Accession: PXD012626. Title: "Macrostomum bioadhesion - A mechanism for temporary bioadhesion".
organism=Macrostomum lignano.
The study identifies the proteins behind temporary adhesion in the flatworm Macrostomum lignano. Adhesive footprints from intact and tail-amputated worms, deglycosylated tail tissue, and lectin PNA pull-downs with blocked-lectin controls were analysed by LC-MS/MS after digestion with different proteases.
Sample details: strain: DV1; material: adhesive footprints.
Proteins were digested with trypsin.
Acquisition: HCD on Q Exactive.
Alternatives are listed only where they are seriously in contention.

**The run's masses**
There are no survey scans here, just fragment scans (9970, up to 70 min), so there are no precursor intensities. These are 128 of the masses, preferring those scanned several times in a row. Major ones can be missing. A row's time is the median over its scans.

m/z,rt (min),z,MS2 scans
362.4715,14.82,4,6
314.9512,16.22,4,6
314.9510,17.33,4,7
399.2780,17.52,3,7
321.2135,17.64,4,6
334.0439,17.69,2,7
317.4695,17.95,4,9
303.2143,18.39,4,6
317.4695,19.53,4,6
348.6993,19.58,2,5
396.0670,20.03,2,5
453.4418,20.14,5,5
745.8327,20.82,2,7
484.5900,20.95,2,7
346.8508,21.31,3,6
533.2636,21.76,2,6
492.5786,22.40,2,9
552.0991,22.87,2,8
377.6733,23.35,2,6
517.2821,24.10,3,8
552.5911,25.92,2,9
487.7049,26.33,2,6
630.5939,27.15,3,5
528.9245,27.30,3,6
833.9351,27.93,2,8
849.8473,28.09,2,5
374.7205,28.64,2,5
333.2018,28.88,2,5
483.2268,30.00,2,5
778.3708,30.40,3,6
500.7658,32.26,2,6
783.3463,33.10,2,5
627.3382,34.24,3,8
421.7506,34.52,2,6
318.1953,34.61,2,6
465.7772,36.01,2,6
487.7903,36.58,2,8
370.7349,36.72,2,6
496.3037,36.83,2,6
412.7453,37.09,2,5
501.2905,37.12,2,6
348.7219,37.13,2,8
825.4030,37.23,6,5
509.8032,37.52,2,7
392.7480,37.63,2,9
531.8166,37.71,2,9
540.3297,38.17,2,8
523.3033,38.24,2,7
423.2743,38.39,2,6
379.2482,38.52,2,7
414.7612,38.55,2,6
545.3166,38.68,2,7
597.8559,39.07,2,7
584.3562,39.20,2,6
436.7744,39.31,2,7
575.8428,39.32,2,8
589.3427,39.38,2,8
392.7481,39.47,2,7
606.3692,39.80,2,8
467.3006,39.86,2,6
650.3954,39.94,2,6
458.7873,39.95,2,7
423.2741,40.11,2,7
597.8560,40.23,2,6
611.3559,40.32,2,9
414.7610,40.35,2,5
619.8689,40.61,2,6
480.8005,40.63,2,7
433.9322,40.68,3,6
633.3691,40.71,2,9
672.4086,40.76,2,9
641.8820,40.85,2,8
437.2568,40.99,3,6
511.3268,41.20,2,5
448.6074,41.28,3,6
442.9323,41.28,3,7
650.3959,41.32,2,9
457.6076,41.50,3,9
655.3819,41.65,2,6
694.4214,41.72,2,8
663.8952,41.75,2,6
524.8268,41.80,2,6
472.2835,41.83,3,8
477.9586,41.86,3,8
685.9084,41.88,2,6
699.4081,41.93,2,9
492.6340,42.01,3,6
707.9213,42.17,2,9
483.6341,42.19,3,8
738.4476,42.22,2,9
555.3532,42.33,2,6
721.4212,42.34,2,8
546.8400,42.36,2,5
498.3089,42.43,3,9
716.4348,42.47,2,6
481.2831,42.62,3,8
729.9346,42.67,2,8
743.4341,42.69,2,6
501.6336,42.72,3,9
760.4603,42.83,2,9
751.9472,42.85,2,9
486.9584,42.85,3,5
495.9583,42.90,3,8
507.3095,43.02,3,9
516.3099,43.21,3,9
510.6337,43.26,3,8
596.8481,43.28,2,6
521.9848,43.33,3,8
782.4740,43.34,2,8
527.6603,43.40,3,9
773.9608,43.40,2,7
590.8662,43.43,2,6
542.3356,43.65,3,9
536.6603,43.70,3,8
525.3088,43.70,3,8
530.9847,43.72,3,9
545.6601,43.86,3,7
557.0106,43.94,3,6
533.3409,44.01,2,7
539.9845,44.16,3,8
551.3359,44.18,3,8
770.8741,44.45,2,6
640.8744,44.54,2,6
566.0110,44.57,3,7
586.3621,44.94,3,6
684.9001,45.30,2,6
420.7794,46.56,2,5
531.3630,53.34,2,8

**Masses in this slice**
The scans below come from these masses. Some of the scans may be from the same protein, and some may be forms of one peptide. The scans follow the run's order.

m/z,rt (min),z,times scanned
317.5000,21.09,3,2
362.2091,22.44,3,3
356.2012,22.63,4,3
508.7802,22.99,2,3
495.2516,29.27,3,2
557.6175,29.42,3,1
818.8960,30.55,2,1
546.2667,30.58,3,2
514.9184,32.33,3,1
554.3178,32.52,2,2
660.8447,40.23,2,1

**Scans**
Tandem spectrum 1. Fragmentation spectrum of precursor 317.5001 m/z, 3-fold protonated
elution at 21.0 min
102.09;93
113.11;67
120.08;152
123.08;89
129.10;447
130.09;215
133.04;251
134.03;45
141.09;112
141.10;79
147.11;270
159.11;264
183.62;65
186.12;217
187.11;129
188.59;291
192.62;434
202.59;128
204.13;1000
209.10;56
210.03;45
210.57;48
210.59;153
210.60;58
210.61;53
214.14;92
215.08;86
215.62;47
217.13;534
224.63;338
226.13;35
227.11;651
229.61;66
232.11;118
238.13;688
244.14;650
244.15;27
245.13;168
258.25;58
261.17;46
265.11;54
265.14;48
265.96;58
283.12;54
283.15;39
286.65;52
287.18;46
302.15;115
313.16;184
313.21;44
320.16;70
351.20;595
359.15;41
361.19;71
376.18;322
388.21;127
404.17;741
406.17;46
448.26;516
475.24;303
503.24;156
Call: SRC(cam)VPFGK
Estimated confidence: confident
Alternatives: none in contention
Protein: VWFA domain-containing protein (BOX15_Mlig022224g1, A0A267GJ37)
Ions assigned: 120.08 -> Imm-F | 129.10 -> y1-H2O | 130.09 -> y1-NH3 | 133.04 -> Imm-C(cam) | 147.11 -> y1 | 186.12 -> y2-H2O | 187.11 -> y2-NH3 | 202.59 -> b3++ | 204.13 -> y2 | 217.13 -> int PF-CO | 224.63 -> y4++ | 226.13 -> b2-H2O | 227.11 -> b2-NH3 | 244.14 -> b2 | 245.13 -> int PF | 302.15 -> int PFG | 351.20 -> y3 | 376.18 -> a3 | 404.17 -> b3 | 448.26 -> y4 | 475.24 -> a4 | 503.24 -> b4

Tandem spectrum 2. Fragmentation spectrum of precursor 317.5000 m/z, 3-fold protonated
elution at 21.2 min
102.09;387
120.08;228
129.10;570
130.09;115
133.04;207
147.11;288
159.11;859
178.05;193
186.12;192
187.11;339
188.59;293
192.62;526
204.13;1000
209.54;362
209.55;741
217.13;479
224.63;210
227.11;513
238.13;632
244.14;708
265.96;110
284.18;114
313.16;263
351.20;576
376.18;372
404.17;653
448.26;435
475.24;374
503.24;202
Same precursor as scan 1 and at about the same time. Shared peaks include scan 1's b2, b3, b4, y1, y2, y3, y4 and y4++.
Call: SRC(cam)VPFGK
Estimated confidence: confident
Alternatives: none in contention
Protein: VWFA domain-containing protein (BOX15_Mlig022224g1, A0A267GJ37)
Ions assigned: 120.08 -> Imm-F | 129.10 -> y1-H2O | 130.09 -> y1-NH3 | 133.04 -> Imm-C(cam) | 147.11 -> y1 | 186.12 -> y2-H2O | 187.11 -> y2-NH3 | 204.13 -> y2 | 224.63 -> y4++ | 227.11 -> b2-NH3 | 244.14 -> b2 | 351.20 -> y3 | 376.18 -> a3 | 404.17 -> b3 | 448.26 -> y4 | 475.24 -> a4 | 503.24 -> b4

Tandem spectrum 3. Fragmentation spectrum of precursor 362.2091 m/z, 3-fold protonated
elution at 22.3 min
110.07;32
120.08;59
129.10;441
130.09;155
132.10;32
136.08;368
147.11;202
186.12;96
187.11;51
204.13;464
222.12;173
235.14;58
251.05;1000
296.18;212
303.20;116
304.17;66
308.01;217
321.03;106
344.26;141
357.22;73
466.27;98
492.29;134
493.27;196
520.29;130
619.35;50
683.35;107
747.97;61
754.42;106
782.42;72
Call: VTRYVYVGK
Estimated confidence: confident
Alternatives: none in contention
Protein: VWFA domain-containing protein (BOX15_Mlig022224g1, A0A267GJ37)
Ions assigned: 129.10 -> y1-H2O | 130.09 -> y1-NH3 | 136.08 -> Imm-Y | 147.11 -> y1 | 186.12 -> y2-H2O | 187.11 -> y2-NH3 | 204.13 -> y2 | 303.20 -> y3 | 357.22 -> b3 | 466.27 -> y4 | 492.29 -> a4 | 493.27 -> y8++ | 520.29 -> b4 | 619.35 -> b5 | 754.42 -> a6 | 782.42 -> b6

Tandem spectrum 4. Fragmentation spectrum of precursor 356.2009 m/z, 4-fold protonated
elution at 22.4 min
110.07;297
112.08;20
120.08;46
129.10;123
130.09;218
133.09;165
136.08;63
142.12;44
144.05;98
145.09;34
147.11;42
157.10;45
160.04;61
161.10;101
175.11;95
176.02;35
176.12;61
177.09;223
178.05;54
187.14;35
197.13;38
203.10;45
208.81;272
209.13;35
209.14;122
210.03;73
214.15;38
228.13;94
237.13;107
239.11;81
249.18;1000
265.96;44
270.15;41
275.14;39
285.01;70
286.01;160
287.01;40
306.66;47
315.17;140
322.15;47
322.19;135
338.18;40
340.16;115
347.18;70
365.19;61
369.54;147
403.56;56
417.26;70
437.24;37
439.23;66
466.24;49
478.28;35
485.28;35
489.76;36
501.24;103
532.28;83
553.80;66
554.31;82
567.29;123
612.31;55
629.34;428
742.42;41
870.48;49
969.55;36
Call: ITTHVQLPDRNK
Estimated confidence: confident
Alternatives: none in contention
Protein: VWFA domain-containing protein (BOX15_Mlig022224g1, A0A267GJ37)
Ions assigned: 110.07 -> Imm-H | 129.10 -> y1-H2O | 130.09 -> y1-NH3 | 147.11 -> y1 | 187.14 -> a2 | 197.13 -> b2-H2O | 209.13 -> y3++ | 306.66 -> y5-NH3++ | 315.17 -> y5++ | 322.15 -> int TTH-H2O | 338.18 -> int THV | 340.16 -> int TTH | 365.19 -> int HVQ | 369.54 -> y9+++ | 417.26 -> y3 | 439.23 -> int TTHV | 466.24 -> int THVQ | 478.28 -> int HVQL | 485.28 -> y8++ | 532.28 -> y4 | 553.80 -> y9++ | 554.31 -> y9++ iso1 | 612.31 -> y5-NH3 | 629.34 -> y5 | 742.42 -> y6 | 870.48 -> y7 | 969.55 -> y8

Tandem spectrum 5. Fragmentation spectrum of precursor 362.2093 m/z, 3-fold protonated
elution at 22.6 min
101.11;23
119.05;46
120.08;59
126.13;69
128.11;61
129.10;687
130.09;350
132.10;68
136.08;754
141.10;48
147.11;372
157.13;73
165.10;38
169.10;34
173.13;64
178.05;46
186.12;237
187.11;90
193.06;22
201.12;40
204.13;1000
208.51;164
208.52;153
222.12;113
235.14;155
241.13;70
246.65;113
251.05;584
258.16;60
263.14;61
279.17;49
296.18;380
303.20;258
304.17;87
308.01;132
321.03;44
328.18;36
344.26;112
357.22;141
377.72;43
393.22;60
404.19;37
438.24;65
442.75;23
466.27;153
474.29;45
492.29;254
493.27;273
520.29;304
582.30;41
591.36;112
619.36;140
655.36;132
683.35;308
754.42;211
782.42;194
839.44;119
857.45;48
The same precursor as scan 3 and at about the same time. Shared peaks include scan 3's b4, b5, b6, y1, y2, y3, y4 and y8++.
Call: VTRYVYVGK
Estimated confidence: confident
Alternatives: none in contention
Protein: VWFA domain-containing protein (BOX15_Mlig022224g1, A0A267GJ37)
Ions assigned: 101.11 -> Imm-K | 129.10 -> y1-H2O | 130.09 -> y1-NH3 | 136.08 -> Imm-Y | 147.11 -> y1 | 173.13 -> a2 | 186.12 -> y2-H2O | 187.11 -> y2-NH3 | 201.12 -> b2 | 204.13 -> y2 | 235.14 -> int YV-CO | 258.16 -> int TR | 263.14 -> int YV | 303.20 -> y3 | 357.22 -> b3 | 442.75 -> y7++ | 466.27 -> y4 | 492.29 -> a4 | 493.27 -> y8++ | 520.29 -> b4 | 582.30 -> int RYVY | 591.36 -> a5 | 619.36 -> b5 | 754.42 -> a6 | 782.42 -> b6

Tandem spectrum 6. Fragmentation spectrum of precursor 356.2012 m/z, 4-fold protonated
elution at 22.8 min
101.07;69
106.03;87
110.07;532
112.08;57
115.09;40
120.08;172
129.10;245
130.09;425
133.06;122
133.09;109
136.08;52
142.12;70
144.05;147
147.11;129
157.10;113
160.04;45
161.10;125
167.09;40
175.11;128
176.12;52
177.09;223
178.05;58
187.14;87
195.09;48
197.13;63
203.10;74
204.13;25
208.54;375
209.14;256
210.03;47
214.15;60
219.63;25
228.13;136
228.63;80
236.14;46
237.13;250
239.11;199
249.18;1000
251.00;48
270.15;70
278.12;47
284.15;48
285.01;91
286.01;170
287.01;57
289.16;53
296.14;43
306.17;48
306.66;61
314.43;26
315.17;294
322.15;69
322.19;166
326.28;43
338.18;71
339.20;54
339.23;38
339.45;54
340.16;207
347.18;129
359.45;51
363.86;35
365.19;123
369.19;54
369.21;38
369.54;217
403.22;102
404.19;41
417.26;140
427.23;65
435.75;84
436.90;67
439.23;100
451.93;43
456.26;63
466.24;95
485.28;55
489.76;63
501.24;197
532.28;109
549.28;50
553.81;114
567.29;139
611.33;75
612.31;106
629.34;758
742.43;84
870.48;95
The same precursor as scan 4 and at about the same time. The peaks in common include scan 4's y4, y5, y5++, y6, y7, y8++, y9++ and y9+++.
Call: ITTHVQLPDRNK
Estimated confidence: confident
Alternatives: none in contention
Protein: VWFA domain-containing protein (BOX15_Mlig022224g1, A0A267GJ37)
Ions assigned: 101.07 -> Imm-Q | 110.07 -> Imm-H | 129.10 -> y1-H2O | 130.09 -> y1-NH3 | 147.11 -> y1 | 187.14 -> a2 | 197.13 -> b2-H2O | 306.17 -> y5-H2O++ | 306.66 -> y5-NH3++ | 315.17 -> y5++ | 322.15 -> int TTH-H2O | 338.18 -> int THV | 340.16 -> int TTH | 365.19 -> int HVQ | 369.19 -> int PDR | 369.54 -> y9+++ | 403.22 -> y10+++ | 417.26 -> y3 | 427.23 -> y7-NH3++ | 435.75 -> y7++ | 436.90 -> y11+++ | 439.23 -> int TTHV | 466.24 -> int THVQ | 485.28 -> y8++ | 532.28 -> y4 | 553.81 -> y9++ | 611.33 -> y5-H2O | 612.31 -> y5-NH3 | 629.34 -> y5 | 742.43 -> y6 | 870.48 -> y7

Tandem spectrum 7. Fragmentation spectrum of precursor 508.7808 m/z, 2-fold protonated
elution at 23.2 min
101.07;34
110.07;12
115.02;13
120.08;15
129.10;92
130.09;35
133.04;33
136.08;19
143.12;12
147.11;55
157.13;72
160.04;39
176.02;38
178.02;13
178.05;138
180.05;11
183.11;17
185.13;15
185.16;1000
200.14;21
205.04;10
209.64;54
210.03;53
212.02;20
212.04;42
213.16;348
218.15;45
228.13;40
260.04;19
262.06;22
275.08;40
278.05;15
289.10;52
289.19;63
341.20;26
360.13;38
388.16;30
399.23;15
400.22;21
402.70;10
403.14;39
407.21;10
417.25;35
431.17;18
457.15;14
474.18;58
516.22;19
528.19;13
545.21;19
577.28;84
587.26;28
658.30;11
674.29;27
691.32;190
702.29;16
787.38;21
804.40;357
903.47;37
Call: LVINC(cam)QAAK
Estimated confidence: confident
Alternatives: none in contention
Protein: VWFA domain-containing protein (BOX15_Mlig022224g1, A0A267GJ37)
Ions assigned: 101.07 -> Imm-Q | 129.10 -> y1-H2O | 130.09 -> y1-NH3 | 133.04 -> Imm-C(cam) | 147.11 -> y1 | 185.16 -> a2 | 200.14 -> y2-H2O | 213.16 -> b2 | 218.15 -> y2 | 228.13 -> int IN | 275.08 -> int NC(cam) | 289.10 -> int C(cam)Q | 289.19 -> y3 | 360.13 -> int C(cam)QA | 388.16 -> int INC(cam) | 399.23 -> y4-H2O | 400.22 -> y4-NH3 | 402.70 -> y7++ | 403.14 -> int NC(cam)Q | 417.25 -> y4 | 431.17 -> int C(cam)QAA | 474.18 -> int NC(cam)QA | 516.22 -> int INC(cam)Q | 577.28 -> y5 | 674.29 -> y6-NH3 | 691.32 -> y6 | 787.38 -> y7-NH3 | 804.40 -> y7 | 903.47 -> y8

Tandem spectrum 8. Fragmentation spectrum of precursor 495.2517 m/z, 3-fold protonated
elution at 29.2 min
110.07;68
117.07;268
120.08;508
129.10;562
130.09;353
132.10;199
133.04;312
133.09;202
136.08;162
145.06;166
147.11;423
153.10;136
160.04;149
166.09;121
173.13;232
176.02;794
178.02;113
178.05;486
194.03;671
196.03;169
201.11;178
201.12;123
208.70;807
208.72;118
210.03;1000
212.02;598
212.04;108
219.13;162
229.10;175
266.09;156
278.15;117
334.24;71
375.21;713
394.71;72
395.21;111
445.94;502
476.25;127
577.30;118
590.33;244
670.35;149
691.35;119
Call: GSC(cam)VRFTVTTPMK
Estimated confidence: confident
Alternatives: none in contention
Protein: VWFA domain-containing protein (BOX15_Mlig022224g1, A0A267GJ37)
Ions assigned: 117.07 -> a2 | 120.08 -> Imm-F | 129.10 -> y1-H2O | 130.09 -> y1-NH3 | 133.04 -> Imm-C(cam) | 145.06 -> b2 | 147.11 -> y1 | 278.15 -> y2 | 375.21 -> y3 | 476.25 -> y4 | 577.30 -> y5 | 590.33 -> y10++ | 670.35 -> y11++

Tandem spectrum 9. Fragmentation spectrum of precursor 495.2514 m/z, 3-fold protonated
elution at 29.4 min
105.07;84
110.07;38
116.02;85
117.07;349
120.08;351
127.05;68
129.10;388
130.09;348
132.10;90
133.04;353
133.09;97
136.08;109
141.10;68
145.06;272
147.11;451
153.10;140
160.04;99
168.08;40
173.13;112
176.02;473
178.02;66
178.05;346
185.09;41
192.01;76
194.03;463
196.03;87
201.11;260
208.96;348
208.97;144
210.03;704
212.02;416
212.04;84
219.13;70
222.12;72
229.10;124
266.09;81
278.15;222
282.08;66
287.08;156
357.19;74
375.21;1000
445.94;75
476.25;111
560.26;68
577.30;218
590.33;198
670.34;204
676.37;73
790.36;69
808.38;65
The same precursor as scan 8 and at about the same time. The peaks in common include that scan's b2, y1, y2, y3, y4, y5, y10++ and y11++.
Call: GSC(cam)VRFTVTTPMK
Estimated confidence: confident
Alternatives: none in contention
Protein: VWFA domain-containing protein (BOX15_Mlig022224g1, A0A267GJ37)
Ions assigned: 117.07 -> a2 | 120.08 -> Imm-F | 127.05 -> b2-H2O | 129.10 -> y1-H2O | 130.09 -> y1-NH3 | 133.04 -> Imm-C(cam) | 145.06 -> b2 | 147.11 -> y1 | 201.11 -> int PM-CO | 229.10 -> int PM | 278.15 -> y2 | 287.08 -> b3-H2O | 357.19 -> y3-H2O | 375.21 -> y3 | 476.25 -> y4 | 560.26 -> b5 | 577.30 -> y5 | 590.33 -> y10++ | 670.34 -> y11++ | 676.37 -> y6 | 790.36 -> b7-H2O | 808.38 -> b7

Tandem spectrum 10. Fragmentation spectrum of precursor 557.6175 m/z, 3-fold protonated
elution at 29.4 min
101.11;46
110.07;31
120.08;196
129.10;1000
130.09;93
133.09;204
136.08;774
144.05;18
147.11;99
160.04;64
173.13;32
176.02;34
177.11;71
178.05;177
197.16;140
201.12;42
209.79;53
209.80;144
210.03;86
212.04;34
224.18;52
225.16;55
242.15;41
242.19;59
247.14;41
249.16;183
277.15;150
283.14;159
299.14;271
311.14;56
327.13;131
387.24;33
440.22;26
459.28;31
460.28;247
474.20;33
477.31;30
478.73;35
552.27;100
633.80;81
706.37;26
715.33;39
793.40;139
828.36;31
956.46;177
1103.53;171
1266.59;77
Call: KLYYFYSVRSGC(cam)K
Estimated confidence: confident
Alternatives: none in contention
Protein: VWFA domain-containing protein (BOX15_Mlig022224g1, A0A267GJ37)
Ions assigned: 101.11 -> a1 | 120.08 -> Imm-F | 129.10 -> y1-H2O | 130.09 -> y1-NH3 | 136.08 -> Imm-Y | 147.11 -> y1 | 224.18 -> b2-H2O | 225.16 -> b2-NH3 | 242.19 -> b2 | 387.24 -> b3-H2O | 440.22 -> int LYY | 474.20 -> int YYF | 478.73 -> y8++ | 552.27 -> y9++ | 633.80 -> y10++ | 706.37 -> y6 | 715.33 -> y11++ | 793.40 -> y7 | 956.46 -> y8 | 1103.53 -> y9 | 1266.59 -> y10

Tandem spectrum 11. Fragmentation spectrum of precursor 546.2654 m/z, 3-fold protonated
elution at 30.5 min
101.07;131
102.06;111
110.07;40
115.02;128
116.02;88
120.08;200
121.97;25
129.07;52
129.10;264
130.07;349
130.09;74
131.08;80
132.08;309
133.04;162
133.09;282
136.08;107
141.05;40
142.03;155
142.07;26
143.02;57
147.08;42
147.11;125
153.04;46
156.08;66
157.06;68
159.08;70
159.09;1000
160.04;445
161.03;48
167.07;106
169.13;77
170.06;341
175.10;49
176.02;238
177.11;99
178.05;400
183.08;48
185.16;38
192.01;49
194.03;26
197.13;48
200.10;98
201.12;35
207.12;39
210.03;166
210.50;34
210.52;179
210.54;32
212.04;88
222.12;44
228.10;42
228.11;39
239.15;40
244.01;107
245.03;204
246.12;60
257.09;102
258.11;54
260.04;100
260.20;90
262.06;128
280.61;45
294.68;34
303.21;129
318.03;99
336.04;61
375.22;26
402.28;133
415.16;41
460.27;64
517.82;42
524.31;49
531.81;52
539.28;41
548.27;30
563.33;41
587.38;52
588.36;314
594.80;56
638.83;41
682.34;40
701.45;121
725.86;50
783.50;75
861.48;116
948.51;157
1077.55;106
Call: WSSAQESC(cam)IWVRK
Estimated confidence: confident
Alternatives: none in contention
Protein: VWFA domain-containing protein (BOX15_Mlig022224g1, A0A267GJ37)
Ions assigned: 101.07 -> Imm-Q | 102.06 -> Imm-E | 129.10 -> y1-H2O | 130.09 -> y1-NH3 | 133.04 -> Imm-C(cam) | 147.11 -> y1 | 159.09 -> Imm-W | 246.12 -> a2 | 294.68 -> y4++ | 303.21 -> y2 | 402.28 -> y3 | 539.28 -> y8++ | 588.36 -> y4 | 594.80 -> y9-NH3++ | 638.83 -> y10++ | 682.34 -> y11++ | 701.45 -> y5 | 725.86 -> y12++ | 861.48 -> y6 | 948.51 -> y7 | 1077.55 -> y8

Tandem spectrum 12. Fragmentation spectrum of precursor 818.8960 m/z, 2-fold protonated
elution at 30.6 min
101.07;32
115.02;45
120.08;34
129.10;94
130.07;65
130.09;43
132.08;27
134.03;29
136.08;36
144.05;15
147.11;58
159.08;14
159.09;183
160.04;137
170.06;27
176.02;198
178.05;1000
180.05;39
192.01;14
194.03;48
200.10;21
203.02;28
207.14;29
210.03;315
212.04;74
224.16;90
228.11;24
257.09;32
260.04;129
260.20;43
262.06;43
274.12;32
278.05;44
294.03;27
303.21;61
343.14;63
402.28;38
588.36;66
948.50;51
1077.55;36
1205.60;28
The same neutral mass as scan 11, at another charge and at about the same time. Shared peaks include scan 11's y1, y2, y3, y4, y7 and y8.
Call: WSSAQESC(cam)IWVRK
Estimated confidence: confident
Alternatives: none in contention
Protein: VWFA domain-containing protein (BOX15_Mlig022224g1, A0A267GJ37)
Ions assigned: 101.07 -> Imm-Q | 129.10 -> y1-H2O | 130.09 -> y1-NH3 | 147.11 -> y1 | 159.09 -> Imm-W | 274.12 -> b2 | 303.21 -> y2 | 343.14 -> b3-H2O | 402.28 -> y3 | 588.36 -> y4 | 948.50 -> y7 | 1077.55 -> y8 | 1205.60 -> y9

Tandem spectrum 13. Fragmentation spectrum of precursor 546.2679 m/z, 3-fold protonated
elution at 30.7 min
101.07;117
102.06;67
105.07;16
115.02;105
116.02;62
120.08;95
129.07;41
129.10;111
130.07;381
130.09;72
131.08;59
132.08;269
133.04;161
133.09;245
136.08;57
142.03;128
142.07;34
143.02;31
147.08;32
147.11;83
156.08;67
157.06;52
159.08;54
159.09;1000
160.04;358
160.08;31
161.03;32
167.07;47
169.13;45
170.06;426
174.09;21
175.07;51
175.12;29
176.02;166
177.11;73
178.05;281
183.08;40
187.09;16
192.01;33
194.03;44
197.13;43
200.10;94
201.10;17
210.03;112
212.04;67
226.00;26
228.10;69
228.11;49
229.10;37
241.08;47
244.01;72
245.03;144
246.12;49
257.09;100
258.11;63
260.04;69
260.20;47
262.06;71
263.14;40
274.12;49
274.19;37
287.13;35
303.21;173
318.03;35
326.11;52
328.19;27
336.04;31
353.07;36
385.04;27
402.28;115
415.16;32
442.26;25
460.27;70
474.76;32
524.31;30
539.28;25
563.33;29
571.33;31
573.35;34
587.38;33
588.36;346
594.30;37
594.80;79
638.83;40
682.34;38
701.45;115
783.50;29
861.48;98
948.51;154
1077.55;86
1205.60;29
The same neutral mass as scan 12, in a different charge state and at about the same time. Shared peaks include scan 12's b2, y1, y2, y3, y4, y7, y8 and y9.
Call: WSSAQESC(cam)IWVRK
Estimated confidence: confident
Alternatives: none in contention
Protein: VWFA domain-containing protein (BOX15_Mlig022224g1, A0A267GJ37)
Ions assigned: 101.07 -> Imm-Q | 102.06 -> Imm-E | 129.10 -> y1-H2O | 130.09 -> y1-NH3 | 133.04 -> Imm-C(cam) | 147.11 -> y1 | 159.09 -> Imm-W | 246.12 -> a2 | 274.12 -> b2 | 287.13 -> int SAQ | 303.21 -> y2 | 402.28 -> y3 | 442.26 -> int WVR | 474.76 -> y7++ | 539.28 -> y8++ | 571.33 -> y4-NH3 | 588.36 -> y4 | 594.30 -> y9-H2O++ | 594.80 -> y9-NH3++ | 638.83 -> y10++ | 682.34 -> y11++ | 701.45 -> y5 | 861.48 -> y6 | 948.51 -> y7 | 1077.55 -> y8 | 1205.60 -> y9

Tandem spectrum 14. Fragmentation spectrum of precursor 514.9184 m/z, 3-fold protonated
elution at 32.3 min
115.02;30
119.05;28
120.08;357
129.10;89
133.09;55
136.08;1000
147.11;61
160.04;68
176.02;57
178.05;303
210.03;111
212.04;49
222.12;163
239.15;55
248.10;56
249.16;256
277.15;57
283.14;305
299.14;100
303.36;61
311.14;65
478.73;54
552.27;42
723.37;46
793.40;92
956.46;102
Relative to scan 10, the neutral mass is about 128.10 Da lighter. The peaks in common include scan 10's y1, y7, y8, y8++ and y9++.
Call: LYYFYSVRSGC(cam)K
Estimated confidence: probable
Alternatives: none in contention
Protein: VWFA domain-containing protein (BOX15_Mlig022224g1, A0A267GJ37)
Ions assigned: 120.08 -> Imm-F | 129.10 -> y1-H2O | 136.08 -> Imm-Y | 147.11 -> y1 | 249.16 -> a2 | 277.15 -> b2 | 283.14 -> int YF-CO | 311.14 -> int YF | 478.73 -> y8++ | 552.27 -> y9++ | 793.40 -> y7 | 956.46 -> y8

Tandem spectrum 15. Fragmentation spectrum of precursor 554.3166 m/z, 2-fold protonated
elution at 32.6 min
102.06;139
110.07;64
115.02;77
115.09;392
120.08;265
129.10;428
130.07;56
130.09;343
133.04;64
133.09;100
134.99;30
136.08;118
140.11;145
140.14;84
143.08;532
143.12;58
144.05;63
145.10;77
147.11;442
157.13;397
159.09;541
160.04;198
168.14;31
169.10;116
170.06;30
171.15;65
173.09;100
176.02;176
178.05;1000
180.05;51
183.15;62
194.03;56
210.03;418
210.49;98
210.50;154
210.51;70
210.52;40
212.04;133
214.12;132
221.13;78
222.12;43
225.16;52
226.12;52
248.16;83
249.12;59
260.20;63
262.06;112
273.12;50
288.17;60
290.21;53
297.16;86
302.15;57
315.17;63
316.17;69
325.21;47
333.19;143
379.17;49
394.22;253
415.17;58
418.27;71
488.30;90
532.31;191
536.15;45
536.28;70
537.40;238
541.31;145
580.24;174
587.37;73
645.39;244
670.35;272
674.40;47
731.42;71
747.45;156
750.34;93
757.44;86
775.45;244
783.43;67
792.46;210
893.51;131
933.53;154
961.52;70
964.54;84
Call: AAATFLNSAIK isolated at M+1
Estimated confidence: probable
Alternatives: none in contention
Protein: Amine oxidase (A0A1I8H7U4)
Ions assigned: 115.09 -> a2 | 120.08 -> Imm-F | 129.10 -> y1-H2O | 130.09 -> y1-NH3 | 143.08 -> b2 | 147.11 -> y1 | 214.12 -> b3 | 260.20 -> y2 | 273.12 -> int NSA | 297.16 -> b4-H2O | 315.17 -> b4 | 418.27 -> y4 | 532.31 -> y5 | 645.39 -> y6 | 792.46 -> y7 | 893.51 -> y8 | 964.54 -> y9

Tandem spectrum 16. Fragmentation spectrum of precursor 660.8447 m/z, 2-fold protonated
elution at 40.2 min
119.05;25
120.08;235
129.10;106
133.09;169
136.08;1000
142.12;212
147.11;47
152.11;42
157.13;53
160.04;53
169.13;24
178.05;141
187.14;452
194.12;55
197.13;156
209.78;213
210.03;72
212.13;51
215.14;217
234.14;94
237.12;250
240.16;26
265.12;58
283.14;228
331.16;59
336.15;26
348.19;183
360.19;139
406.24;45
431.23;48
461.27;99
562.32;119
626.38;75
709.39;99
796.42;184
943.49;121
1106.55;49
Call: ITYFSFTLNSK
Estimated confidence: confident
Alternatives: none in contention
Protein: VWFA domain-containing protein (BOX15_Mlig022224g1, A0A267GJ37)
Ions assigned: 120.08 -> Imm-F | 129.10 -> y1-H2O | 136.08 -> Imm-Y | 147.11 -> y1 | 187.14 -> a2 | 197.13 -> b2-H2O | 215.14 -> b2 | 234.14 -> y2 | 237.12 -> int TY-CO | 265.12 -> int TY | 331.16 -> y3-NH3 | 336.15 -> int SFT | 348.19 -> y3 | 360.19 -> b3-H2O | 461.27 -> y4 | 562.32 -> y5 | 709.39 -> y6 | 796.42 -> y7 | 943.49 -> y8 | 1106.55 -> y9

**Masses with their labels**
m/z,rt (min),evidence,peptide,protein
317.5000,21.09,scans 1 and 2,SRC(cam)VPFGK,VWFA domain-containing protein (A0A267GJ37)
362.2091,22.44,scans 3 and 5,VTRYVYVGK,VWFA domain-containing protein (A0A267GJ37)
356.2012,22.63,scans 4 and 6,ITTHVQLPDRNK,VWFA domain-containing protein (A0A267GJ37)
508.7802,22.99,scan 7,LVINC(cam)QAAK,VWFA domain-containing protein (A0A267GJ37)
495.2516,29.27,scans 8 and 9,GSC(cam)VRFTVTTPMK,VWFA domain-containing protein (A0A267GJ37)
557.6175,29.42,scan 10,KLYYFYSVRSGC(cam)K,VWFA domain-containing protein (A0A267GJ37)
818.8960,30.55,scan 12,WSSAQESC(cam)IWVRK,VWFA domain-containing protein (A0A267GJ37)
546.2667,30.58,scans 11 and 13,WSSAQESC(cam)IWVRK,VWFA domain-containing protein (A0A267GJ37)
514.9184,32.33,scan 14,LYYFYSVRSGC(cam)K,VWFA domain-containing protein (A0A267GJ37)
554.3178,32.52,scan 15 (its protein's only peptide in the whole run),AAATFLNSAIK isolated at M+1,Amine oxidase (A0A1I8H7U4) (rests on one peptide)
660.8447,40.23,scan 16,ITYFSFTLNSK,VWFA domain-containing protein (A0A267GJ37)

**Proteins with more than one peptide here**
- Scans 1, 2, 3, 4, 5, 6, 7, 8, 9, 10, 11, 12, 13, 14 and 16: 9 peptides of VWFA domain-containing protein (BOX15_Mlig022224g1, A0A267GJ37). These scans cover residues 1807-1819, 1998-2006, 2049-2061, 2088-2099, 2127-2139, 2145-2152, 2204-2212 and 2738-2748 of its 4112 residues.